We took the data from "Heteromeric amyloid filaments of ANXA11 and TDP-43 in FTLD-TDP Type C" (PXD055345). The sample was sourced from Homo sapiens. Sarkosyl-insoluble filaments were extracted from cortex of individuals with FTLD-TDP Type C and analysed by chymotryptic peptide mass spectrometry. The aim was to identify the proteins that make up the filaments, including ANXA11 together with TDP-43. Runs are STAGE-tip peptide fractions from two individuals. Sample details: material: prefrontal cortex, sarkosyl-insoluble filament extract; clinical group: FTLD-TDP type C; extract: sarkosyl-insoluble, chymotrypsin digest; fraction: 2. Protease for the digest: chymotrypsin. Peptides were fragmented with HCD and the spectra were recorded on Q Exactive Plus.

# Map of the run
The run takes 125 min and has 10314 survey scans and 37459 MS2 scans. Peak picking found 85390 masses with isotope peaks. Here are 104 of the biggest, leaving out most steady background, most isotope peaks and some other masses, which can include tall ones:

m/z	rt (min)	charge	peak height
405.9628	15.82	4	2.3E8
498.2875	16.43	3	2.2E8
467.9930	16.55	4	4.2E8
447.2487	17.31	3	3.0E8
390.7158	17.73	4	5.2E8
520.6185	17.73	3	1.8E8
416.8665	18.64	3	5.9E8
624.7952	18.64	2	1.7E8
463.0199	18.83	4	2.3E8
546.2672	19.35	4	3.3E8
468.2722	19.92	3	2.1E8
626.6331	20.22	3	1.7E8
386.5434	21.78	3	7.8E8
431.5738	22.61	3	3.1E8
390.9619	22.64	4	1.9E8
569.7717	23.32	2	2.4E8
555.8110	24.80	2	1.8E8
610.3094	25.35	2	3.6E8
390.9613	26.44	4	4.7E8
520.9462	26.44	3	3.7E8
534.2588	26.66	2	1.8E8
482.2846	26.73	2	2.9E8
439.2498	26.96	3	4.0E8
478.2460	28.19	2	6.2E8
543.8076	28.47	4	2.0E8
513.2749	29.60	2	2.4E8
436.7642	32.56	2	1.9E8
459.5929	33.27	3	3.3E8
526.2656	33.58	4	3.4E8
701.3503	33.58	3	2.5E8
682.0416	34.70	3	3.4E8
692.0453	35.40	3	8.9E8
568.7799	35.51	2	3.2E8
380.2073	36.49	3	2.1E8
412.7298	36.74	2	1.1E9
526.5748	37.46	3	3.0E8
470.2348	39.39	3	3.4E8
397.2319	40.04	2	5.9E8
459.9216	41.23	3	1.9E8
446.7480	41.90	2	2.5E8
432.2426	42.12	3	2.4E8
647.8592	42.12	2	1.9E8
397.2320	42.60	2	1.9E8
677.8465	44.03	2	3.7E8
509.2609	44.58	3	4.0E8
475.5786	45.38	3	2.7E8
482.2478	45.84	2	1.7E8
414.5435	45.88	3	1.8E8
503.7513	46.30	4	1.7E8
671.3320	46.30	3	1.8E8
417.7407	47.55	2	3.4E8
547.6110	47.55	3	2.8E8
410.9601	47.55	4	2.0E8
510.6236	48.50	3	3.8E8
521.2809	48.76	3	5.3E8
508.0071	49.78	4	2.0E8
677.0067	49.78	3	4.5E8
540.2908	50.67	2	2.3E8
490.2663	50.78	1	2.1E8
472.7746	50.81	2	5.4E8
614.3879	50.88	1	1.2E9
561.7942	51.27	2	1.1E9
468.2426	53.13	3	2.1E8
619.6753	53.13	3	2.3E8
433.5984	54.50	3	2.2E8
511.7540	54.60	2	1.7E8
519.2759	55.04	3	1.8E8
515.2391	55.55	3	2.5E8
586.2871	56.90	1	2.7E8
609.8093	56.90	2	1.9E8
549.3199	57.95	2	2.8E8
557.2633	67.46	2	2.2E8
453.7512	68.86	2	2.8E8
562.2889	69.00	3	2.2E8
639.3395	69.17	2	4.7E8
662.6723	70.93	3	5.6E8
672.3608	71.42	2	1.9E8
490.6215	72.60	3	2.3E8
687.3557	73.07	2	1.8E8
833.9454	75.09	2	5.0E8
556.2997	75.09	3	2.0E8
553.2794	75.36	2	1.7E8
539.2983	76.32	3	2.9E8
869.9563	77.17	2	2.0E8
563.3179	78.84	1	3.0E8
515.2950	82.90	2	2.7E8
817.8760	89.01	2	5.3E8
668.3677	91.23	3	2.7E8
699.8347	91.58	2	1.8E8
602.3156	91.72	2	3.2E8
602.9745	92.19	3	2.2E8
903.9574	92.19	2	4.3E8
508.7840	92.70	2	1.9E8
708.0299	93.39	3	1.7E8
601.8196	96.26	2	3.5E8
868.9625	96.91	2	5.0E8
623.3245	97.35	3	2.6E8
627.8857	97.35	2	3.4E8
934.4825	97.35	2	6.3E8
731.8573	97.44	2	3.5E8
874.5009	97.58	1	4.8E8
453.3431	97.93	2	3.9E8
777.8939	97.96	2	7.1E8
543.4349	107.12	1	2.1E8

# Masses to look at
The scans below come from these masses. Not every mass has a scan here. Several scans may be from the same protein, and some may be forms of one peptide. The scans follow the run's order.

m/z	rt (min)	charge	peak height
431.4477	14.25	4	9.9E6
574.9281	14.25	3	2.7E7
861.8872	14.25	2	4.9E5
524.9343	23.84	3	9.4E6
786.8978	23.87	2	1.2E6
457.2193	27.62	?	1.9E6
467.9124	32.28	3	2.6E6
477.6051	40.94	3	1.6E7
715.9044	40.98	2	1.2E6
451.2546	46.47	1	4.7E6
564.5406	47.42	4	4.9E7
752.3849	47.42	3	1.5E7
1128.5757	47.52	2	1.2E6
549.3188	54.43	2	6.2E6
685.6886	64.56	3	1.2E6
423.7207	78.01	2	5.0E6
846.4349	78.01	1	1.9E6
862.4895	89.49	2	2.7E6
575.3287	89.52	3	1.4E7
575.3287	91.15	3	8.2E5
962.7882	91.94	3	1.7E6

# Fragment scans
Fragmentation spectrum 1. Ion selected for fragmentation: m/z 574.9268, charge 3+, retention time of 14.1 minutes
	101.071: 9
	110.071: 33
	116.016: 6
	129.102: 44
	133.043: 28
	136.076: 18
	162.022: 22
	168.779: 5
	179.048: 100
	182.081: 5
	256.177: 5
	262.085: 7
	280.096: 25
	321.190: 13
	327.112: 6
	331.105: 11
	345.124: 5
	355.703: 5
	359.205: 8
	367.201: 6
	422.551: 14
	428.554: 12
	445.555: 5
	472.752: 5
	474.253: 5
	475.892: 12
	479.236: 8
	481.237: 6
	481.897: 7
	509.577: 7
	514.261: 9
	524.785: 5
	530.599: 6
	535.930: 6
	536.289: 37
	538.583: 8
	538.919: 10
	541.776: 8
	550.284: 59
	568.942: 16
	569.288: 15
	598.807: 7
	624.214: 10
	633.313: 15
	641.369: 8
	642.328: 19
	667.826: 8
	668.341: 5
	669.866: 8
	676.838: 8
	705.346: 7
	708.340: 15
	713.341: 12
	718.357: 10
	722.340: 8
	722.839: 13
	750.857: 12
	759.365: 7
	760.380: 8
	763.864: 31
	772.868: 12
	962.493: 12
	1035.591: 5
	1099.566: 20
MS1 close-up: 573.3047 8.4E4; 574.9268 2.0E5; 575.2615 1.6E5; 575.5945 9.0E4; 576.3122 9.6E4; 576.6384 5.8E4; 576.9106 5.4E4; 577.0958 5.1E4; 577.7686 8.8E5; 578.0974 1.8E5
Assignment: VRAKADSAYHPSC(cam)TC(cam)
Est. probability: 99%
Next best: none
Fragment annotation:
	101.071: 9 <?>
	110.071: 33 <Imm-H>
	116.016: 6 <?>
	129.102: 44 <?>
	133.043: 28 <Imm-C(cam)>
	136.076: 18 <Imm-Y>
	162.022: 22 <?>
	168.779: 5 <?>
	179.048: 100 <y1>
	182.081: 5 <?>
	256.177: 5 <b2>
	262.085: 7 <y2-H2O>
	280.096: 25 <y2>
	321.190: 13 <b6++>
	327.112: 6 <PSC(cam)-H2O internal>
	331.105: 11 <?>
	345.124: 5 <PSC(cam) internal>
	355.703: 5 <b7-H2O++>
	359.205: 8 <?>
	367.201: 6 <?>
	422.551: 14 <?>
	428.554: 12 <?>
	445.555: 5 <?>
	472.752: 5 <b9-H2O++>
	474.253: 5 <?>
	475.892: 12 <?>
	479.236: 8 <?>
	481.237: 6 <?>
	481.897: 7 <?>
	509.577: 7 <?>
	514.261: 9 <?>
	524.785: 5 <?>
	530.599: 6 <?>
	535.930: 6 <?>
	536.289: 37 <?>
	538.583: 8 <?>
	538.919: 10 <?>
	541.776: 8 <b10-NH3++>
	550.284: 59 <b10++>
	568.942: 16 <?>
	569.288: 15 <?>
	598.807: 7 <b11++>
	624.214: 10 <y5>
	633.313: 15 <?>
	641.369: 8 <b6>
	642.328: 19 <b12++>
	667.826: 8 <?>
	668.341: 5 <?>
	669.866: 8 <?>
	676.838: 8 <?>
	705.346: 7 <?>
	708.340: 15 <?>
	713.341: 12 <b13-H2O++>
	718.357: 10 <?>
	722.340: 8 <b13++>
	722.839: 13 <b13++ M+1>
	750.857: 12 <?>
	759.365: 7 <?>
	760.380: 8 <?>
	763.864: 31 <b14-H2O++>
	772.868: 12 <b14++>
	962.493: 12 <b9>
	1035.591: 5 <?>
	1099.566: 20 <b10>

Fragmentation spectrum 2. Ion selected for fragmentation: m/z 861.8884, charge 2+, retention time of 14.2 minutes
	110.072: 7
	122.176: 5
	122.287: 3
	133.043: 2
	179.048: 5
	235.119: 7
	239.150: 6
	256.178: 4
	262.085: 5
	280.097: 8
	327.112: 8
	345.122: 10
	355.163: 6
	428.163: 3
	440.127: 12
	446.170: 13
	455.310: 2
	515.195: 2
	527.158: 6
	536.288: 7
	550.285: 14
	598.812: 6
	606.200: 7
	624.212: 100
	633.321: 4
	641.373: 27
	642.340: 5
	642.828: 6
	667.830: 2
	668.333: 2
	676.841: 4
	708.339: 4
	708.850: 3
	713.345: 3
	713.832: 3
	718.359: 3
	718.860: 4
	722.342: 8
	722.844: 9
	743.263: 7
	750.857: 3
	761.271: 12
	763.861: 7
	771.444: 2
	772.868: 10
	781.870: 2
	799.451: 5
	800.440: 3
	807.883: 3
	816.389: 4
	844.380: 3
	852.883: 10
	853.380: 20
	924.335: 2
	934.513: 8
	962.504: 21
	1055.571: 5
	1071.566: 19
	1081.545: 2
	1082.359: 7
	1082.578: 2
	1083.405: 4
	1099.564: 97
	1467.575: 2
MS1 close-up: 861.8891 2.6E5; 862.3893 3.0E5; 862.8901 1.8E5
The same neutral mass as scan 1, at another charge and at about the same time. Recurring here: that scan's b10, b10++, b11++, b13++, b14++, y1, y2 and y5.
Assignment: VRAKADSAYHPSC(cam)TC(cam)
Est. probability: 99%
Next best: none
Fragment annotation:
	110.072: 7 <Imm-H>
	122.176: 5 <?>
	122.287: 3 <?>
	133.043: 2 <Imm-C(cam)>
	179.048: 5 <y1>
	235.119: 7 <HP internal>
	239.150: 6 <b2-NH3>
	256.178: 4 <b2>
	262.085: 5 <y2-H2O>
	280.097: 8 <y2>
	327.112: 8 <PSC(cam)-H2O internal>
	345.122: 10 <PSC(cam) internal>
	355.163: 6 <?>
	428.163: 3 <?>
	440.127: 12 <y3>
	446.170: 13 <PSC(cam)T internal>
	455.310: 2 <b4>
	515.195: 2 <?>
	527.158: 6 <y4>
	536.288: 7 <?>
	550.285: 14 <b10++>
	598.812: 6 <b11++>
	606.200: 7 <y5-H2O>
	624.212: 100 <y5>
	633.321: 4 <b12-H2O++>
	641.373: 27 <b6>
	642.340: 5 <?>
	642.828: 6 <?>
	667.830: 2 <?>
	668.333: 2 <?>
	676.841: 4 <?>
	708.339: 4 <?>
	708.850: 3 <?>
	713.345: 3 <b13-H2O++>
	713.832: 3 <b13-NH3++>
	718.359: 3 <?>
	718.860: 4 <?>
	722.342: 8 <b13++>
	722.844: 9 <b13++ M+1>
	743.263: 7 <y6-H2O>
	750.857: 3 <?>
	761.271: 12 <y6>
	763.861: 7 <b14-H2O++>
	771.444: 2 <?>
	772.868: 10 <b14++>
	781.870: 2 <?>
	799.451: 5 <?>
	800.440: 3 <?>
	807.883: 3 <?>
	816.389: 4 <?>
	844.380: 3 <?>
	852.883: 10 <prec-H2O++>
	853.380: 20 <prec-NH3++>
	924.335: 2 <y7>
	934.513: 8 <a9>
	962.504: 21 <b9>
	1055.571: 5 <?>
	1071.566: 19 <a10>
	1081.545: 2 <b10-H2O>
	1082.359: 7 <?>
	1082.578: 2 <?>
	1083.405: 4 <?>
	1099.564: 97 <b10>
	1467.575: 2 <?>

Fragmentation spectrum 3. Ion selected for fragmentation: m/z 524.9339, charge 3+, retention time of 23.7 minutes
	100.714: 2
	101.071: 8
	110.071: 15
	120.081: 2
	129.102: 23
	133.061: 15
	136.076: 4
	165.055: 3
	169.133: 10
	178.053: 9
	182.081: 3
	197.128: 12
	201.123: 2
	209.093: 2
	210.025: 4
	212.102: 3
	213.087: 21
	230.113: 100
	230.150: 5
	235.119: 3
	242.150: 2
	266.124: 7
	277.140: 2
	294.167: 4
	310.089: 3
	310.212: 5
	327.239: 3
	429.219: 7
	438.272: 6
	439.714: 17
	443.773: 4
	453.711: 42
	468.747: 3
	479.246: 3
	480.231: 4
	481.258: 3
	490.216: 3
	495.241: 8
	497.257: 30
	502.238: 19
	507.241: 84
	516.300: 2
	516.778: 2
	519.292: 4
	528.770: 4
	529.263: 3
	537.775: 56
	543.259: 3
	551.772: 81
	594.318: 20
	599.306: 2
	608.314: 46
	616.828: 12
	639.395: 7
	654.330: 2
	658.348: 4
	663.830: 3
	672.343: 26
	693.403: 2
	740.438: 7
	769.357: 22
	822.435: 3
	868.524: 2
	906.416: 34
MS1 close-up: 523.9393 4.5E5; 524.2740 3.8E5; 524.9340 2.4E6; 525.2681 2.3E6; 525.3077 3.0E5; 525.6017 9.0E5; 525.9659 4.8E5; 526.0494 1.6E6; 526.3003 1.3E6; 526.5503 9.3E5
Assignment: RSANPQDHPVIQPN
Est. probability: 99%
Next best: none
Fragment annotation:
	100.714: 2 <?>
	101.071: 8 <Imm-Q>
	110.071: 15 <Imm-H>
	120.081: 2 <?>
	129.102: 23 <?>
	133.061: 15 <y1>
	136.076: 4 <?>
	165.055: 3 <?>
	169.133: 10 <PV-CO internal>
	178.053: 9 <?>
	182.081: 3 <?>
	197.128: 12 <PV internal>
	201.123: 2 <?>
	209.093: 2 <?>
	210.025: 4 <?>
	212.102: 3 <y2-H2O>
	213.087: 21 <y2-NH3>
	230.113: 100 <y2>
	230.150: 5 <?>
	235.119: 3 <HP internal>
	242.150: 2 <IQ internal>
	266.124: 7 <?>
	277.140: 2 <?>
	294.167: 4 <?>
	310.089: 3 <?>
	310.212: 5 <PVI internal>
	327.239: 3 <?>
	429.219: 7 <b4>
	438.272: 6 <PVIQ internal>
	439.714: 17 <?>
	443.773: 4 <?>
	453.711: 42 <b8++>
	468.747: 3 <?>
	479.246: 3 <?>
	480.231: 4 <?>
	481.258: 3 <?>
	490.216: 3 <?>
	495.241: 8 <?>
	497.257: 30 <?>
	502.238: 19 <b9++>
	507.241: 84 <?>
	516.300: 2 <?>
	516.778: 2 <?>
	519.292: 4 <?>
	528.770: 4 <?>
	529.263: 3 <?>
	537.775: 56 <?>
	543.259: 3 <b10-NH3++>
	551.772: 81 <b10++>
	594.318: 20 <?>
	599.306: 2 <b11-H2O++>
	608.314: 46 <b11++>
	616.828: 12 <?>
	639.395: 7 <?>
	654.330: 2 <b6>
	658.348: 4 <?>
	663.830: 3 <b12-NH3++>
	672.343: 26 <b12++>
	693.403: 2 <?>
	740.438: 7 <?>
	769.357: 22 <b7>
	822.435: 3 <?>
	868.524: 2 <?>
	906.416: 34 <b8>

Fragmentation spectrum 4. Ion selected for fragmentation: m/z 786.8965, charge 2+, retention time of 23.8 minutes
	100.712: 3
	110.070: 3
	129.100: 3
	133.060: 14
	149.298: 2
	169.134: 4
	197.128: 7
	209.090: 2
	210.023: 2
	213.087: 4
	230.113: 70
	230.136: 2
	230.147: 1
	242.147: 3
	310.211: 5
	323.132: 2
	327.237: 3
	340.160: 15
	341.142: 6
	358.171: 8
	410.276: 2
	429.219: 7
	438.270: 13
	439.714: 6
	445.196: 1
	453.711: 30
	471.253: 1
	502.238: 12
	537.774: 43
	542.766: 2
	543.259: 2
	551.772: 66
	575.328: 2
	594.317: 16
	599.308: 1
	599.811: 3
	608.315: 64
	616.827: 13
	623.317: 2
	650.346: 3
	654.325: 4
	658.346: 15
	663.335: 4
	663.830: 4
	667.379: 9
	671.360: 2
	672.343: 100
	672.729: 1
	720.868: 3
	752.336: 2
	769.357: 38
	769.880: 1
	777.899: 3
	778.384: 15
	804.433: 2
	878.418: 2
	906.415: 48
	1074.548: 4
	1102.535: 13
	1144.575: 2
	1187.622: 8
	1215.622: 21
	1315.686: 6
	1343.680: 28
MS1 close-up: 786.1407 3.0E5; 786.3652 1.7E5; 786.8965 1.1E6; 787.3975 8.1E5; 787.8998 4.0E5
Same neutral mass as scan 3, at another charge and at about the same time. Shared peaks include that scan's b8, b8++, b9++, b10++, b11++, b12++, y1 and y2.
Assignment: RSANPQDHPVIQPN
Est. probability: 99%
Next best: none
Fragment annotation:
	100.712: 3 <?>
	110.070: 3 <Imm-H>
	129.100: 3 <?>
	133.060: 14 <y1>
	149.298: 2 <?>
	169.134: 4 <PV-CO internal>
	197.128: 7 <PV internal>
	209.090: 2 <?>
	210.023: 2 <?>
	213.087: 4 <y2-NH3>
	230.113: 70 <y2>
	230.136: 2 <?>
	230.147: 1 <?>
	242.147: 3 <IQ internal>
	310.211: 5 <PVI internal>
	323.132: 2 <?>
	327.237: 3 <?>
	340.160: 15 <y3-H2O>
	341.142: 6 <y3-NH3>
	358.171: 8 <y3>
	410.276: 2 <?>
	429.219: 7 <b4>
	438.270: 13 <PVIQ internal>
	439.714: 6 <?>
	445.196: 1 <b8-NH3++>
	453.711: 30 <b8++>
	471.253: 1 <y4>
	502.238: 12 <b9++>
	537.774: 43 <?>
	542.766: 2 <b10-H2O++>
	543.259: 2 <b10-NH3++>
	551.772: 66 <b10++>
	575.328: 2 <?>
	594.317: 16 <?>
	599.308: 1 <b11-H2O++>
	599.811: 3 <?>
	608.315: 64 <b11++>
	616.827: 13 <?>
	623.317: 2 <?>
	650.346: 3 <y6-NH3>
	654.325: 4 <b6>
	658.346: 15 <?>
	663.335: 4 <b12-H2O++>
	663.830: 4 <b12-NH3++>
	667.379: 9 <y6>
	671.360: 2 <?>
	672.343: 100 <b12++>
	672.729: 1 <?>
	720.868: 3 <b13++>
	752.336: 2 <b7-NH3>
	769.357: 38 <b7>
	769.880: 1 <?>
	777.899: 3 <?>
	778.384: 15 <prec-NH3++>
	804.433: 2 <y7>
	878.418: 2 <a8>
	906.415: 48 <b8>
	1074.548: 4 <a10>
	1102.535: 13 <b10>
	1144.575: 2 <y10>
	1187.622: 8 <a11>
	1215.622: 21 <b11>
	1315.686: 6 <a12>
	1343.680: 28 <b12>

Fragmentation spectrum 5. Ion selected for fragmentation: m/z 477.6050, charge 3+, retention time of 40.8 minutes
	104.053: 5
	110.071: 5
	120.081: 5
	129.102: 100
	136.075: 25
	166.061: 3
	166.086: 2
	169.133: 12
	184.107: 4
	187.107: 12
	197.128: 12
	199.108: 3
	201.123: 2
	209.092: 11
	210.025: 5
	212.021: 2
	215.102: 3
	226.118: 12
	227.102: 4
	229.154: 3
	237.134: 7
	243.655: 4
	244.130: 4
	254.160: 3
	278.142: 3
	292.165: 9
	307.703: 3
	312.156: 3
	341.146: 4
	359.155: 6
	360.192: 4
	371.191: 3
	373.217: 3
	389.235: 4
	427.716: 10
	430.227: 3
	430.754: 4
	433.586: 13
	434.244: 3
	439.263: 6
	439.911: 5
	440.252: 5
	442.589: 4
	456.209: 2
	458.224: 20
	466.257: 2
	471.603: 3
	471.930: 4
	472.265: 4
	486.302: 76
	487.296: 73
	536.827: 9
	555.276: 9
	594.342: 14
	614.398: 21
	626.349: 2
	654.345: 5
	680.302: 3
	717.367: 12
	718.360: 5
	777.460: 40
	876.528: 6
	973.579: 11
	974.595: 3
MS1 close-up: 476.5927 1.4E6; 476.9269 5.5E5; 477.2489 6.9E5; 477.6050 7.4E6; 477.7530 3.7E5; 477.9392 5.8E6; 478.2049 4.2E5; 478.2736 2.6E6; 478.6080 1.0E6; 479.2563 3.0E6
Assignment: DKDVPVYKPRTL
Est. probability: 99%
Next best: none
Fragment annotation:
	104.053: 5 <?>
	110.071: 5 <?>
	120.081: 5 <?>
	129.102: 100 <?>
	136.075: 25 <Imm-Y>
	166.061: 3 <?>
	166.086: 2 <?>
	169.133: 12 <VP-CO internal>
	184.107: 4 <?>
	187.107: 12 <DV-CO internal>
	197.128: 12 <VP internal>
	199.108: 3 <?>
	201.123: 2 <?>
	209.092: 11 <?>
	210.025: 5 <?>
	212.021: 2 <?>
	215.102: 3 <DV internal>
	226.118: 12 <b2-H2O>
	227.102: 4 <b2-NH3>
	229.154: 3 <?>
	237.134: 7 <?>
	243.655: 4 <y4++>
	244.130: 4 <b2>
	254.160: 3 <PR internal>
	278.142: 3 <b5++>
	292.165: 9 <YK internal>
	307.703: 3 <y5++>
	312.156: 3 <DVP internal>
	341.146: 4 <b3-H2O>
	359.155: 6 <b3>
	360.192: 4 <PVY internal>
	371.191: 3 <?>
	373.217: 3 <?>
	389.235: 4 <y6++>
	427.716: 10 <?>
	430.227: 3 <a4>
	430.754: 4 <?>
	433.586: 13 <?>
	434.244: 3 <?>
	439.263: 6 <y11+++>
	439.911: 5 <?>
	440.252: 5 <KDVP internal>
	442.589: 4 <?>
	456.209: 2 <?>
	458.224: 20 <b4>
	466.257: 2 <?>
	471.603: 3 <prec-H2O+++>
	471.930: 4 <prec-NH3+++>
	472.265: 4 <prec-NH3+++ M+1>
	486.302: 76 <y4>
	487.296: 73 <y8++>
	536.827: 9 <y9++>
	555.276: 9 <b5>
	594.342: 14 <y10++>
	614.398: 21 <y5>
	626.349: 2 <a6>
	654.345: 5 <b6>
	680.302: 3 <?>
	717.367: 12 <?>
	718.360: 5 <?>
	777.460: 40 <y6>
	876.528: 6 <y7>
	973.579: 11 <y8>
	974.595: 3 <?>

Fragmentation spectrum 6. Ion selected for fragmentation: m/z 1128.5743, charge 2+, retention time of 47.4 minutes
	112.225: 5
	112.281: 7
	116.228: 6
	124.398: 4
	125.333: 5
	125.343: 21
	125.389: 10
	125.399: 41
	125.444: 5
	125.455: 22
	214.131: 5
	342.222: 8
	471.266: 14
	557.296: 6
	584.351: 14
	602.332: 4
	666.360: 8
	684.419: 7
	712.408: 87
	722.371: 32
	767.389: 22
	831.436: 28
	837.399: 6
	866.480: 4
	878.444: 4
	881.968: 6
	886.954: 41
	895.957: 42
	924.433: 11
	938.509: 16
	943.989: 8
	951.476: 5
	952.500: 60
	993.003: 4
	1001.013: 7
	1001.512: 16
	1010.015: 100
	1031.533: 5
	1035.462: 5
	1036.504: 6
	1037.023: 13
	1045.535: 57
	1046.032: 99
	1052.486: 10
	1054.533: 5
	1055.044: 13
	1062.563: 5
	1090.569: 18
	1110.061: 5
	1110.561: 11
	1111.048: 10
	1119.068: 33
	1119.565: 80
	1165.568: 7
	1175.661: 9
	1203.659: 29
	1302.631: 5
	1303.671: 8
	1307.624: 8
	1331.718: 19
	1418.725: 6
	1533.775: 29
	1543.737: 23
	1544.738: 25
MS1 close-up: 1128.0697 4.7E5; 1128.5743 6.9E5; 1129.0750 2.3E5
Assignment: RGKELQPGSHIQSDKEIDAF as its M+1 isotope
Est. probability: 99%
Next best: none
Fragment annotation:
	112.225: 5 <?>
	112.281: 7 <?>
	116.228: 6 <?>
	124.398: 4 <?>
	125.333: 5 <?>
	125.343: 21 <?>
	125.389: 10 <?>
	125.399: 41 <?>
	125.444: 5 <?>
	125.455: 22 <?>
	214.131: 5 <b2>
	342.222: 8 <b3>
	471.266: 14 <b4>
	557.296: 6 <?>
	584.351: 14 <b5>
	602.332: 4 <b11++>
	666.360: 8 <b12++>
	684.419: 7 <?>
	712.408: 87 <b6>
	722.371: 32 <y6>
	767.389: 22 <b14++>
	831.436: 28 <b15++>
	837.399: 6 <y7>
	866.480: 4 <b8>
	878.444: 4 <?>
	881.968: 6 <?>
	886.954: 41 <b16-H2O++>
	895.957: 42 <b16++>
	924.433: 11 <y8>
	938.509: 16 <?>
	943.989: 8 <b17-NH3++>
	951.476: 5 <?>
	952.500: 60 <b17++>
	993.003: 4 <?>
	1001.013: 7 <b18-H2O++>
	1001.512: 16 <b18-NH3++>
	1010.015: 100 <b18++>
	1031.533: 5 <?>
	1035.462: 5 <y9-NH3>
	1036.504: 6 <?>
	1037.023: 13 <b19-NH3++>
	1045.535: 57 <b19++>
	1046.032: 99 <b19++ M+1>
	1052.486: 10 <y9>
	1054.533: 5 <?>
	1055.044: 13 <?>
	1062.563: 5 <?>
	1090.569: 18 <b10>
	1110.061: 5 <?>
	1110.561: 11 <?>
	1111.048: 10 <?>
	1119.068: 33 <prec-H2O++>
	1119.565: 80 <prec-NH3++>
	1165.568: 7 <y10>
	1175.661: 9 <a11>
	1203.659: 29 <b11>
	1302.631: 5 <y11>
	1303.671: 8 <?>
	1307.624: 8 <?>
	1331.718: 19 <b12>
	1418.725: 6 <?>
	1533.775: 29 <b14>
	1543.737: 23 <y14>
	1544.738: 25 <y14 M+1>

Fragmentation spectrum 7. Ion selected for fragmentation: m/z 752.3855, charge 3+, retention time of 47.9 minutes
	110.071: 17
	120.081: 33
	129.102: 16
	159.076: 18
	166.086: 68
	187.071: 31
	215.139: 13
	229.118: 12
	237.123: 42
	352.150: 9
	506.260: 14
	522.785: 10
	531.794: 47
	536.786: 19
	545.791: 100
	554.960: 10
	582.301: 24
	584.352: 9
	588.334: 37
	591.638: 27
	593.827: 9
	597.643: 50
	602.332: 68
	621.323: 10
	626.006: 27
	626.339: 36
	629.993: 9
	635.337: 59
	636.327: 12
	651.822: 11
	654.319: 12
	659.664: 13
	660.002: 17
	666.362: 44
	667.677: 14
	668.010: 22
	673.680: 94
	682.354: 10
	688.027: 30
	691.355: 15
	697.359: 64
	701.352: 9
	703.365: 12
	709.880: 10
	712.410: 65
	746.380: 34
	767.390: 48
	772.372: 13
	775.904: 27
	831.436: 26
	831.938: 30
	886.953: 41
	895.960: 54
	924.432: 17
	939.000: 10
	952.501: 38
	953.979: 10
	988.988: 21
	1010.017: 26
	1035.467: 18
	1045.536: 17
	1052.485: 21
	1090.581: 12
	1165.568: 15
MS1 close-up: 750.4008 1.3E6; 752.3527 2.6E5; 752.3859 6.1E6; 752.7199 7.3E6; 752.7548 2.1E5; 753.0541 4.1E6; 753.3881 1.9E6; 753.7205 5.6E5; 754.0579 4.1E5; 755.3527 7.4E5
Assignment: RGKELQPGSHIQSDKEIDAF
Est. probability: 99%
Next best: none
Fragment annotation:
	110.071: 17 <Imm-H>
	120.081: 33 <Imm-F>
	129.102: 16 <?>
	159.076: 18 <DA-CO internal>
	166.086: 68 <y1>
	187.071: 31 <DA internal>
	215.139: 13 <?>
	229.118: 12 <ID internal>
	237.123: 42 <y2>
	352.150: 9 <y3>
	506.260: 14 <?>
	522.785: 10 <?>
	531.794: 47 <?>
	536.786: 19 <b10-H2O++>
	545.791: 100 <b10++>
	554.960: 10 <?>
	582.301: 24 <?>
	584.352: 9 <b5>
	588.334: 37 <?>
	591.638: 27 <?>
	593.827: 9 <?>
	597.643: 50 <?>
	602.332: 68 <b11++>
	621.323: 10 <?>
	626.006: 27 <?>
	626.339: 36 <?>
	629.993: 9 <?>
	635.337: 59 <?>
	636.327: 12 <?>
	651.822: 11 <y11++>
	654.319: 12 <?>
	659.664: 13 <?>
	660.002: 17 <?>
	666.362: 44 <b12++>
	667.677: 14 <?>
	668.010: 22 <?>
	673.680: 94 <?>
	682.354: 10 <?>
	688.027: 30 <?>
	691.355: 15 <?>
	697.359: 64 <?>
	701.352: 9 <?>
	703.365: 12 <?>
	709.880: 10 <b13++>
	712.410: 65 <b6>
	746.380: 34 <prec-H2O+++>
	767.390: 48 <b14++>
	772.372: 13 <y14++>
	775.904: 27 <?>
	831.436: 26 <b15++>
	831.938: 30 <b15++ M+1>
	886.953: 41 <b16-H2O++>
	895.960: 54 <b16++>
	924.432: 17 <y8>
	939.000: 10 <?>
	952.501: 38 <b17++>
	953.979: 10 <?>
	988.988: 21 <?>
	1010.017: 26 <b18++>
	1035.467: 18 <y9-NH3>
	1045.536: 17 <b19++>
	1052.485: 21 <y9>
	1090.581: 12 <b10>
	1165.568: 15 <y10>

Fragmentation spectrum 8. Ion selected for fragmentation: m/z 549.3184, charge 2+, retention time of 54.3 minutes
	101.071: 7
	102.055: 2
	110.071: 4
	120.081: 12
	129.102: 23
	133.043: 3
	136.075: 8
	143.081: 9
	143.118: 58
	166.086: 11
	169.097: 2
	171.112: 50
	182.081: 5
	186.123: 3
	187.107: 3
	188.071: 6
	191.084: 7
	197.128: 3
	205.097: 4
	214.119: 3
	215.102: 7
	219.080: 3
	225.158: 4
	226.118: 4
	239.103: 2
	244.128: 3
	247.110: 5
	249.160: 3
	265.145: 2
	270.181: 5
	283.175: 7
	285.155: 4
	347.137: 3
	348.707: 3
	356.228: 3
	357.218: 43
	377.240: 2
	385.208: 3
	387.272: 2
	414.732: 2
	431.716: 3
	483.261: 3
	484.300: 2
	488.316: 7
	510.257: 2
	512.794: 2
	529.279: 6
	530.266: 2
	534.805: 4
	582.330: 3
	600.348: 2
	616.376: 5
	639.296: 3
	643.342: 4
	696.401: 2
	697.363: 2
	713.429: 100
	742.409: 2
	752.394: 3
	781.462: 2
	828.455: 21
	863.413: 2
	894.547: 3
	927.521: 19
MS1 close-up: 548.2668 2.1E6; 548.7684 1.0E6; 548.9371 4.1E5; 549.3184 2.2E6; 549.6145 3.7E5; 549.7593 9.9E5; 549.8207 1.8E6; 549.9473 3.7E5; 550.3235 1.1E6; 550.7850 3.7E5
Assignment: AVVDPQTRVL
Est. probability: 99%
Next best: none
Fragment annotation:
	101.071: 7 <Imm-Q>
	102.055: 2 <?>
	110.071: 4 <?>
	120.081: 12 <?>
	129.102: 23 <?>
	133.043: 3 <?>
	136.075: 8 <?>
	143.081: 9 <?>
	143.118: 58 <a2>
	166.086: 11 <?>
	169.097: 2 <?>
	171.112: 50 <b2>
	182.081: 5 <?>
	186.123: 3 <?>
	187.107: 3 <VD-CO internal>
	188.071: 6 <?>
	191.084: 7 <?>
	197.128: 3 <?>
	205.097: 4 <?>
	214.119: 3 <?>
	215.102: 7 <VD internal>
	219.080: 3 <?>
	225.158: 4 <?>
	226.118: 4 <PQ internal>
	239.103: 2 <?>
	244.128: 3 <?>
	247.110: 5 <?>
	249.160: 3 <?>
	265.145: 2 <?>
	270.181: 5 <b3>
	283.175: 7 <?>
	285.155: 4 <?>
	347.137: 3 <?>
	348.707: 3 <y6-NH3++>
	356.228: 3 <?>
	357.218: 43 <y6++>
	377.240: 2 <?>
	385.208: 3 <b4>
	387.272: 2 <y3>
	414.732: 2 <y7++>
	431.716: 3 <?>
	483.261: 3 <?>
	484.300: 2 <?>
	488.316: 7 <y4>
	510.257: 2 <?>
	512.794: 2 <?>
	529.279: 6 <?>
	530.266: 2 <?>
	534.805: 4 <?>
	582.330: 3 <PQTRV internal>
	600.348: 2 <?>
	616.376: 5 <y5>
	639.296: 3 <?>
	643.342: 4 <?>
	696.401: 2 <y6-NH3>
	697.363: 2 <?>
	713.429: 100 <y6>
	742.409: 2 <?>
	752.394: 3 <?>
	781.462: 2 <?>
	828.455: 21 <y7>
	863.413: 2 <?>
	894.547: 3 <?>
	927.521: 19 <y8>

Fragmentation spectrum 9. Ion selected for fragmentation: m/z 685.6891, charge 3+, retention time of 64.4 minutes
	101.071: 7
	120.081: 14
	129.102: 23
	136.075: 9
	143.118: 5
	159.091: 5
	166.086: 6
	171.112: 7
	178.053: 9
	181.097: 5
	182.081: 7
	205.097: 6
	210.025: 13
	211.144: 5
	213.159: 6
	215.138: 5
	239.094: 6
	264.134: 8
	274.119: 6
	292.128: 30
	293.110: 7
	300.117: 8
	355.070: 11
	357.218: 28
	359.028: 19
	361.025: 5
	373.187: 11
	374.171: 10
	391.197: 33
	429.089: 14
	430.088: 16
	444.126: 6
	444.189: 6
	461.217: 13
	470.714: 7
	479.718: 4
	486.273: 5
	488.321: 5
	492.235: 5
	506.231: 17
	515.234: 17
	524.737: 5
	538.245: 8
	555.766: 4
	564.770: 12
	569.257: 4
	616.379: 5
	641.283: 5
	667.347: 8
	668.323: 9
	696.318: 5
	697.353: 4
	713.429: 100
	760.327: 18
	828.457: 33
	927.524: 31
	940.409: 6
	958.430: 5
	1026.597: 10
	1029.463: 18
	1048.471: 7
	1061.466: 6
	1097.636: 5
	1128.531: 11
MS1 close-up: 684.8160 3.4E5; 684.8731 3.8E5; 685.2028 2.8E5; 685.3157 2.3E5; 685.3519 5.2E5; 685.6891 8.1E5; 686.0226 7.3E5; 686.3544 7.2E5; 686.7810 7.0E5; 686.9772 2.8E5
Compared with scan 8, the neutral mass is about 957.42 Da heavier. Recurring here: scan 8's y4, y5, y6, y6++, y7 and y8. Moved by the same mass: scan 8's b2 to 1128.531 (b11 here).
Assignment: KM(ox)GQPSDPTAVVDPQTRVL
Est. probability: 99%
Next best: none
Fragment annotation:
	101.071: 7 <Imm-Q>
	120.081: 14 <?>
	129.102: 23 <?>
	136.075: 9 <?>
	143.118: 5 <AV-CO internal>
	159.091: 5 <?>
	166.086: 6 <?>
	171.112: 7 <AV internal>
	178.053: 9 <?>
	181.097: 5 <?>
	182.081: 7 <?>
	205.097: 6 <?>
	210.025: 13 <?>
	211.144: 5 <?>
	213.159: 6 <y2-H2O>
	215.138: 5 <?>
	239.094: 6 <?>
	264.134: 8 <?>
	274.119: 6 <?>
	292.128: 30 <?>
	293.110: 7 <?>
	300.117: 8 <PSD internal>
	355.070: 11 <?>
	357.218: 28 <y6++>
	359.028: 19 <?>
	361.025: 5 <?>
	373.187: 11 <?>
	374.171: 10 <?>
	391.197: 33 <?>
	429.089: 14 <?>
	430.088: 16 <?>
	444.126: 6 <?>
	444.189: 6 <b4-NH3>
	461.217: 13 <b4>
	470.714: 7 <b9-H2O++>
	479.718: 4 <b9++>
	486.273: 5 <?>
	488.321: 5 <y4>
	492.235: 5 <?>
	506.231: 17 <b10-H2O++>
	515.234: 17 <b10++>
	524.737: 5 <?>
	538.245: 8 <?>
	555.766: 4 <b11-H2O++>
	564.770: 12 <b11++>
	569.257: 4 <PSDPTA internal>
	616.379: 5 <y5>
	641.283: 5 <?>
	667.347: 8 <?>
	668.323: 9 <?>
	696.318: 5 <?>
	697.353: 4 <?>
	713.429: 100 <y6>
	760.327: 18 <b7>
	828.457: 33 <y7>
	927.524: 31 <y8>
	940.409: 6 <b9-H2O>
	958.430: 5 <b9>
	1026.597: 10 <y9>
	1029.463: 18 <b10>
	1048.471: 7 <?>
	1061.466: 6 <?>
	1097.636: 5 <y10>
	1128.531: 11 <b11>

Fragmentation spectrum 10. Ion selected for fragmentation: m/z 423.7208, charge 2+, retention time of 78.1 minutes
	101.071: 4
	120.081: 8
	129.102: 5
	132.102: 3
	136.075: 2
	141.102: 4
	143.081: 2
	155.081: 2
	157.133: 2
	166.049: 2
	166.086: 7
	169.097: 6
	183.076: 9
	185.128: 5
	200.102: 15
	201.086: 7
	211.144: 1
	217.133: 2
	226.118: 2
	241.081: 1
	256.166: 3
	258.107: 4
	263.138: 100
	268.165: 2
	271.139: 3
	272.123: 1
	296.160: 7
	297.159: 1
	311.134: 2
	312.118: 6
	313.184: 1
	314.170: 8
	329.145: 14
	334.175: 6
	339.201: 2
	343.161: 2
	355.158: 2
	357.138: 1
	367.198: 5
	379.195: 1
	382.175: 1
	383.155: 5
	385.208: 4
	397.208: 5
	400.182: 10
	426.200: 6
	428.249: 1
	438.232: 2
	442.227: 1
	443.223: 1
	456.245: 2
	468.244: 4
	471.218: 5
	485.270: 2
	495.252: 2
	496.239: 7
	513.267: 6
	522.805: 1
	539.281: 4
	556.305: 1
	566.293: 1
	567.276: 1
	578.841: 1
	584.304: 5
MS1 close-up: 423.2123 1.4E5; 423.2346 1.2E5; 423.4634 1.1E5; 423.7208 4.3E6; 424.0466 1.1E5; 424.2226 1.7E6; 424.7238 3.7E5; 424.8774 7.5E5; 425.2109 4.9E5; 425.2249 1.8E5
Assignment: AQEALAPF
Est. probability: 90%
Next best: none
Fragment annotation:
	101.071: 4 <Imm-Q>
	120.081: 8 <Imm-F>
	129.102: 5 <?>
	132.102: 3 <?>
	136.075: 2 <?>
	141.102: 4 <AP-CO internal>
	143.081: 2 <?>
	155.081: 2 <?>
	157.133: 2 <AL-CO internal>
	166.049: 2 <?>
	166.086: 7 <y1>
	169.097: 6 <AP internal>
	183.076: 9 <b2-NH3>
	185.128: 5 <AL internal>
	200.102: 15 <b2>
	201.086: 7 <EA internal>
	211.144: 1 <?>
	217.133: 2 <?>
	226.118: 2 <?>
	241.081: 1 <?>
	256.166: 3 <ALA internal>
	258.107: 4 <QE internal>
	263.138: 100 <y2>
	268.165: 2 <?>
	271.139: 3 <?>
	272.123: 1 <?>
	296.160: 7 <EAL-H2O internal>
	297.159: 1 <?>
	311.134: 2 <b3-H2O>
	312.118: 6 <b3-NH3>
	313.184: 1 <?>
	314.170: 8 <EAL internal>
	329.145: 14 <b3>
	334.175: 6 <y3>
	339.201: 2 <?>
	343.161: 2 <?>
	355.158: 2 <?>
	357.138: 1 <?>
	367.198: 5 <?>
	379.195: 1 <?>
	382.175: 1 <b4-H2O>
	383.155: 5 <b4-NH3>
	385.208: 4 <EALA internal>
	397.208: 5 <?>
	400.182: 10 <b4>
	426.200: 6 <?>
	428.249: 1 <?>
	438.232: 2 <?>
	442.227: 1 <QEAL internal>
	443.223: 1 <?>
	456.245: 2 <?>
	468.244: 4 <?>
	471.218: 5 <?>
	485.270: 2 <a5>
	495.252: 2 <b5-H2O>
	496.239: 7 <b5-NH3>
	513.267: 6 <b5>
	522.805: 1 <?>
	539.281: 4 <?>
	556.305: 1 <a6>
	566.293: 1 <b6-H2O>
	567.276: 1 <b6-NH3>
	578.841: 1 <?>
	584.304: 5 <b6>

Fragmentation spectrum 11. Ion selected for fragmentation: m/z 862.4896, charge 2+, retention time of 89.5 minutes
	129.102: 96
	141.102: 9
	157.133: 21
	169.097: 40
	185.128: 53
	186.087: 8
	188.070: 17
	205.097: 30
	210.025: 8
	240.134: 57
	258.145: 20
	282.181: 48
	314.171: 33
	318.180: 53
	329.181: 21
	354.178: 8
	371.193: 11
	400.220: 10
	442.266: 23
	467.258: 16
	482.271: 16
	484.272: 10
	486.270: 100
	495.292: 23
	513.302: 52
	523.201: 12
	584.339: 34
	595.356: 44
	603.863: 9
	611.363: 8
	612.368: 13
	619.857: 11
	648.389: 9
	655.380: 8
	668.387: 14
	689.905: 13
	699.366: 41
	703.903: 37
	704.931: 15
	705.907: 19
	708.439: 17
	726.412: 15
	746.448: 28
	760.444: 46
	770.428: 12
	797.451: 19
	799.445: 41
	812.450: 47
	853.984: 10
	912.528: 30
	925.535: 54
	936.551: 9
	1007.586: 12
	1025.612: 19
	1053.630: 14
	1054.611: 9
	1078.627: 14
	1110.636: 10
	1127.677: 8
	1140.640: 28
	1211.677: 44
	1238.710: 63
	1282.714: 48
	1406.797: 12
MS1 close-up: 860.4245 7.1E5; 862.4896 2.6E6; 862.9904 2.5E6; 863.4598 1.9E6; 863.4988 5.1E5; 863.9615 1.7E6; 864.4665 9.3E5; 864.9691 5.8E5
Assignment: IAEKAADIIKGQPALW
Est. probability: 99%
Next best: none
Fragment annotation:
	129.102: 96 <?>
	141.102: 9 <PA-CO internal>
	157.133: 21 <a2>
	169.097: 40 <PA internal>
	185.128: 53 <b2>
	186.087: 8 <GQ internal>
	188.070: 17 <?>
	205.097: 30 <y1>
	210.025: 8 <?>
	240.134: 57 <EK-H2O internal>
	258.145: 20 <EK internal>
	282.181: 48 <PAL internal>
	314.171: 33 <b3>
	318.180: 53 <y2>
	329.181: 21 <AEK internal>
	354.178: 8 <GQPA internal>
	371.193: 11 <AADI internal>
	400.220: 10 <AEKA internal>
	442.266: 23 <b4>
	467.258: 16 <?>
	482.271: 16 <?>
	484.272: 10 <?>
	486.270: 100 <y4>
	495.292: 23 <b5-H2O>
	513.302: 52 <b5>
	523.201: 12 <?>
	584.339: 34 <b6>
	595.356: 44 <?>
	603.863: 9 <?>
	611.363: 8 <?>
	612.368: 13 <?>
	619.857: 11 <b12++>
	648.389: 9 <?>
	655.380: 8 <?>
	668.387: 14 <b13++>
	689.905: 13 <?>
	699.366: 41 <b7>
	703.903: 37 <b14++>
	704.931: 15 <?>
	705.907: 19 <y13++>
	708.439: 17 <?>
	726.412: 15 <?>
	746.448: 28 <?>
	760.444: 46 <b15++>
	770.428: 12 <y14++>
	797.451: 19 <?>
	799.445: 41 <y7>
	812.450: 47 <b8>
	853.984: 10 <?>
	912.528: 30 <y8>
	925.535: 54 <b9>
	936.551: 9 <?>
	1007.586: 12 <?>
	1025.612: 19 <y9>
	1053.630: 14 <b10>
	1054.611: 9 <?>
	1078.627: 14 <?>
	1110.636: 10 <?>
	1127.677: 8 <?>
	1140.640: 28 <y10>
	1211.677: 44 <y11>
	1238.710: 63 <b12>
	1282.714: 48 <y12>
	1406.797: 12 <b14>

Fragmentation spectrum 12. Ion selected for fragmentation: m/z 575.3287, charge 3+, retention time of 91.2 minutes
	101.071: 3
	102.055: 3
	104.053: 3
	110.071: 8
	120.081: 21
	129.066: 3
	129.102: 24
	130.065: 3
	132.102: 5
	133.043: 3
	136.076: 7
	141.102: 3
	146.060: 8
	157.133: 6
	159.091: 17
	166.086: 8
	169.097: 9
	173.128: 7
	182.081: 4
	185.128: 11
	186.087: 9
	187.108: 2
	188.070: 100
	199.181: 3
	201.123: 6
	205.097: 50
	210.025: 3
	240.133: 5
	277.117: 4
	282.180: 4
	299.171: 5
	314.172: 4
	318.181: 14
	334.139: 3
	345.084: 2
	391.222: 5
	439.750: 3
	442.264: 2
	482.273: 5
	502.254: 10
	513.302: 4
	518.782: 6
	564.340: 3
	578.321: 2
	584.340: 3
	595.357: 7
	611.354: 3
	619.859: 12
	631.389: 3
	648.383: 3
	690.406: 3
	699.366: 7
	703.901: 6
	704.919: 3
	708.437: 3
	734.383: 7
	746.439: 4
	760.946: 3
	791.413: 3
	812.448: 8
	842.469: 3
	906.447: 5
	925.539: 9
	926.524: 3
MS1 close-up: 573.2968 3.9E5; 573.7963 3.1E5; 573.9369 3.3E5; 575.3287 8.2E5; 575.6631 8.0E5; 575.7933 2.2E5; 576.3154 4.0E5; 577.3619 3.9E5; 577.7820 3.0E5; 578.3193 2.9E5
Same neutral mass as scan 11, at another charge, but 2 min later. Recurring here: that scan's b6, b7, b8, b9, b12++, b14++, y1 and y2.
Assignment: IAEKAADIIKGQPALW
Est. probability: 99%
Next best: none
Fragment annotation:
	101.071: 3 <Imm-Q>
	102.055: 3 <Imm-E>
	104.053: 3 <?>
	110.071: 8 <?>
	120.081: 21 <?>
	129.066: 3 <?>
	129.102: 24 <?>
	130.065: 3 <?>
	132.102: 5 <?>
	133.043: 3 <?>
	136.076: 7 <?>
	141.102: 3 <?>
	146.060: 8 <?>
	157.133: 6 <a2>
	159.091: 17 <Imm-W>
	166.086: 8 <?>
	169.097: 9 <?>
	173.128: 7 <?>
	182.081: 4 <?>
	185.128: 11 <b2>
	186.087: 9 <?>
	187.108: 2 <?>
	188.070: 100 <?>
	199.181: 3 <?>
	201.123: 6 <?>
	205.097: 50 <y1>
	210.025: 3 <?>
	240.133: 5 <?>
	277.117: 4 <?>
	282.180: 4 <PAL internal>
	299.171: 5 <?>
	314.172: 4 <b3>
	318.181: 14 <y2>
	334.139: 3 <?>
	345.084: 2 <?>
	391.222: 5 <?>
	439.750: 3 <?>
	442.264: 2 <b4>
	482.273: 5 <?>
	502.254: 10 <?>
	513.302: 4 <b5>
	518.782: 6 <?>
	564.340: 3 <?>
	578.321: 2 <?>
	584.340: 3 <b6>
	595.357: 7 <?>
	611.354: 3 <?>
	619.859: 12 <b12++>
	631.389: 3 <?>
	648.383: 3 <?>
	690.406: 3 <?>
	699.366: 7 <b7>
	703.901: 6 <b14++>
	704.919: 3 <?>
	708.437: 3 <?>
	734.383: 7 <?>
	746.439: 4 <?>
	760.946: 3 <?>
	791.413: 3 <?>
	812.448: 8 <b8>
	842.469: 3 <?>
	906.447: 5 <?>
	925.539: 9 <b9>
	926.524: 3 <?>

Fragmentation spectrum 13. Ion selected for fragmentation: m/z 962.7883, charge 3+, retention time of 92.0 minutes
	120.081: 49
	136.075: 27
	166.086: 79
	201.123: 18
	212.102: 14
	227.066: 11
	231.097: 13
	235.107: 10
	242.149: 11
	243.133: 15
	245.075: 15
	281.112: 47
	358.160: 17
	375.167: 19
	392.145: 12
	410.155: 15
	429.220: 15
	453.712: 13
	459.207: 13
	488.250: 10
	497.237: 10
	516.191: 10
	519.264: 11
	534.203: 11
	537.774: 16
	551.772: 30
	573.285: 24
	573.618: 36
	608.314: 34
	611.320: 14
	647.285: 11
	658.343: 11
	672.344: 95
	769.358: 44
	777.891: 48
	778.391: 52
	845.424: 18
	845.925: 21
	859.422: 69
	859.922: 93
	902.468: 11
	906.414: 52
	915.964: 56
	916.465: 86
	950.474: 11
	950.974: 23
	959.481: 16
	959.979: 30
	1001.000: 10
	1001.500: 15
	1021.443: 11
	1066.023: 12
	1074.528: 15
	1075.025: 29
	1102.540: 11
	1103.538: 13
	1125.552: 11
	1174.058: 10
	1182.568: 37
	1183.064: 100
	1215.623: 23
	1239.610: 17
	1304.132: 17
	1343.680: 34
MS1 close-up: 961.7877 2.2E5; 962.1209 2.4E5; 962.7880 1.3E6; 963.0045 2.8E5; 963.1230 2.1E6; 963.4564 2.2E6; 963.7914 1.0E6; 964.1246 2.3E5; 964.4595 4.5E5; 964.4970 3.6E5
Compared with scan 3, the neutral mass is about 1313.56 Da heavier. The peaks in common include scan 3's b4, b7, b8, b8++, b10++, b11++ and b12++.
Assignment: RSANPQDHPVIQPNYLSTETDIEDF
Est. probability: 99%
Next best: none
Fragment annotation:
	120.081: 49 <Imm-F>
	136.075: 27 <Imm-Y>
	166.086: 79 <y1>
	201.123: 18 <LS internal>
	212.102: 14 <NP internal>
	227.066: 11 <ED-H2O internal>
	231.097: 13 <TE internal>
	235.107: 10 <?>
	242.149: 11 <IQ internal>
	243.133: 15 <IE internal>
	245.075: 15 <ED internal>
	281.112: 47 <y2>
	358.160: 17 <DIE internal>
	375.167: 19 <PNY internal>
	392.145: 12 <y3-H2O>
	410.155: 15 <y3>
	429.220: 15 <b4>
	453.712: 13 <b8++>
	459.207: 13 <ETDI internal>
	488.250: 10 <PNYL internal>
	497.237: 10 <?>
	516.191: 10 <?>
	519.264: 11 <?>
	534.203: 11 <?>
	537.774: 16 <?>
	551.772: 30 <b10++>
	573.285: 24 <?>
	573.618: 36 <?>
	608.314: 34 <b11++>
	611.320: 14 <?>
	647.285: 11 <?>
	658.343: 11 <?>
	672.344: 95 <b12++>
	769.358: 44 <b7>
	777.891: 48 <b14++>
	778.391: 52 <b14++ M+1>
	845.424: 18 <?>
	845.925: 21 <?>
	859.422: 69 <b15++>
	859.922: 93 <b15++ M+1>
	902.468: 11 <?>
	906.414: 52 <b8>
	915.964: 56 <b16++>
	916.465: 86 <b16++ M+1>
	950.474: 11 <b17-H2O++>
	950.974: 23 <b17-NH3++>
	959.481: 16 <b17++>
	959.979: 30 <b17++ M+1>
	1001.000: 10 <b18-H2O++>
	1001.500: 15 <b18-NH3++>
	1021.443: 11 <?>
	1066.023: 12 <?>
	1074.528: 15 <b19++>
	1075.025: 29 <b19++ M+1>
	1102.540: 11 <b10>
	1103.538: 13 <b10 M+1>
	1125.552: 11 <?>
	1174.058: 10 <b21-NH3++>
	1182.568: 37 <b21++>
	1183.064: 100 <b21++ M+1>
	1215.623: 23 <b11>
	1239.610: 17 <?>
	1304.132: 17 <?>
	1343.680: 34 <b12>

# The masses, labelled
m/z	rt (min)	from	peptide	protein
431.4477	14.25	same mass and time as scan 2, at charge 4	VRAKADSAYHPSC(cam)TC(cam)	CHDH
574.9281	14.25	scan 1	VRAKADSAYHPSC(cam)TC(cam)	CHDH
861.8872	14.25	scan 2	VRAKADSAYHPSC(cam)TC(cam)	CHDH
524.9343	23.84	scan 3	RSANPQDHPVIQPN	CHDH
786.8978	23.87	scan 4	RSANPQDHPVIQPN	CHDH
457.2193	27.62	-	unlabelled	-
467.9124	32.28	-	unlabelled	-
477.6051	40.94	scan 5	DKDVPVYKPRTL	CHDH
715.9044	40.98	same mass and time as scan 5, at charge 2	DKDVPVYKPRTL	CHDH
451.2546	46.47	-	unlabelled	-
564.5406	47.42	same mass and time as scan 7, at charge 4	RGKELQPGSHIQSDKEIDAF	CHDH
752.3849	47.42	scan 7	RGKELQPGSHIQSDKEIDAF	CHDH
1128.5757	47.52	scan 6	RGKELQPGSHIQSDKEIDAF as its M+1 isotope	CHDH
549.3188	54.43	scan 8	AVVDPQTRVL	CHDH
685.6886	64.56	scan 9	KM(ox)GQPSDPTAVVDPQTRVL	CHDH
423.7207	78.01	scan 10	AQEALAPF	CHDH
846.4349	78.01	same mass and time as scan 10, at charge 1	AQEALAPF	CHDH
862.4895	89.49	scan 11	IAEKAADIIKGQPALW	CHDH
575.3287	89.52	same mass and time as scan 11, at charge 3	IAEKAADIIKGQPALW	CHDH
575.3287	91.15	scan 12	IAEKAADIIKGQPALW	CHDH
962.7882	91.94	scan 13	RSANPQDHPVIQPNYLSTETDIEDF	CHDH

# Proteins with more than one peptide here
- Scans 1, 2, 3, 4, 5, 6, 7, 8, 9, 10, 11, 12 and 13: 9 peptides of Choline dehydrogenase, mitochondrial (CHDH, Q8NE62). These scans cover residues 438-462, 474-535 and 563-590 of its 594 residues.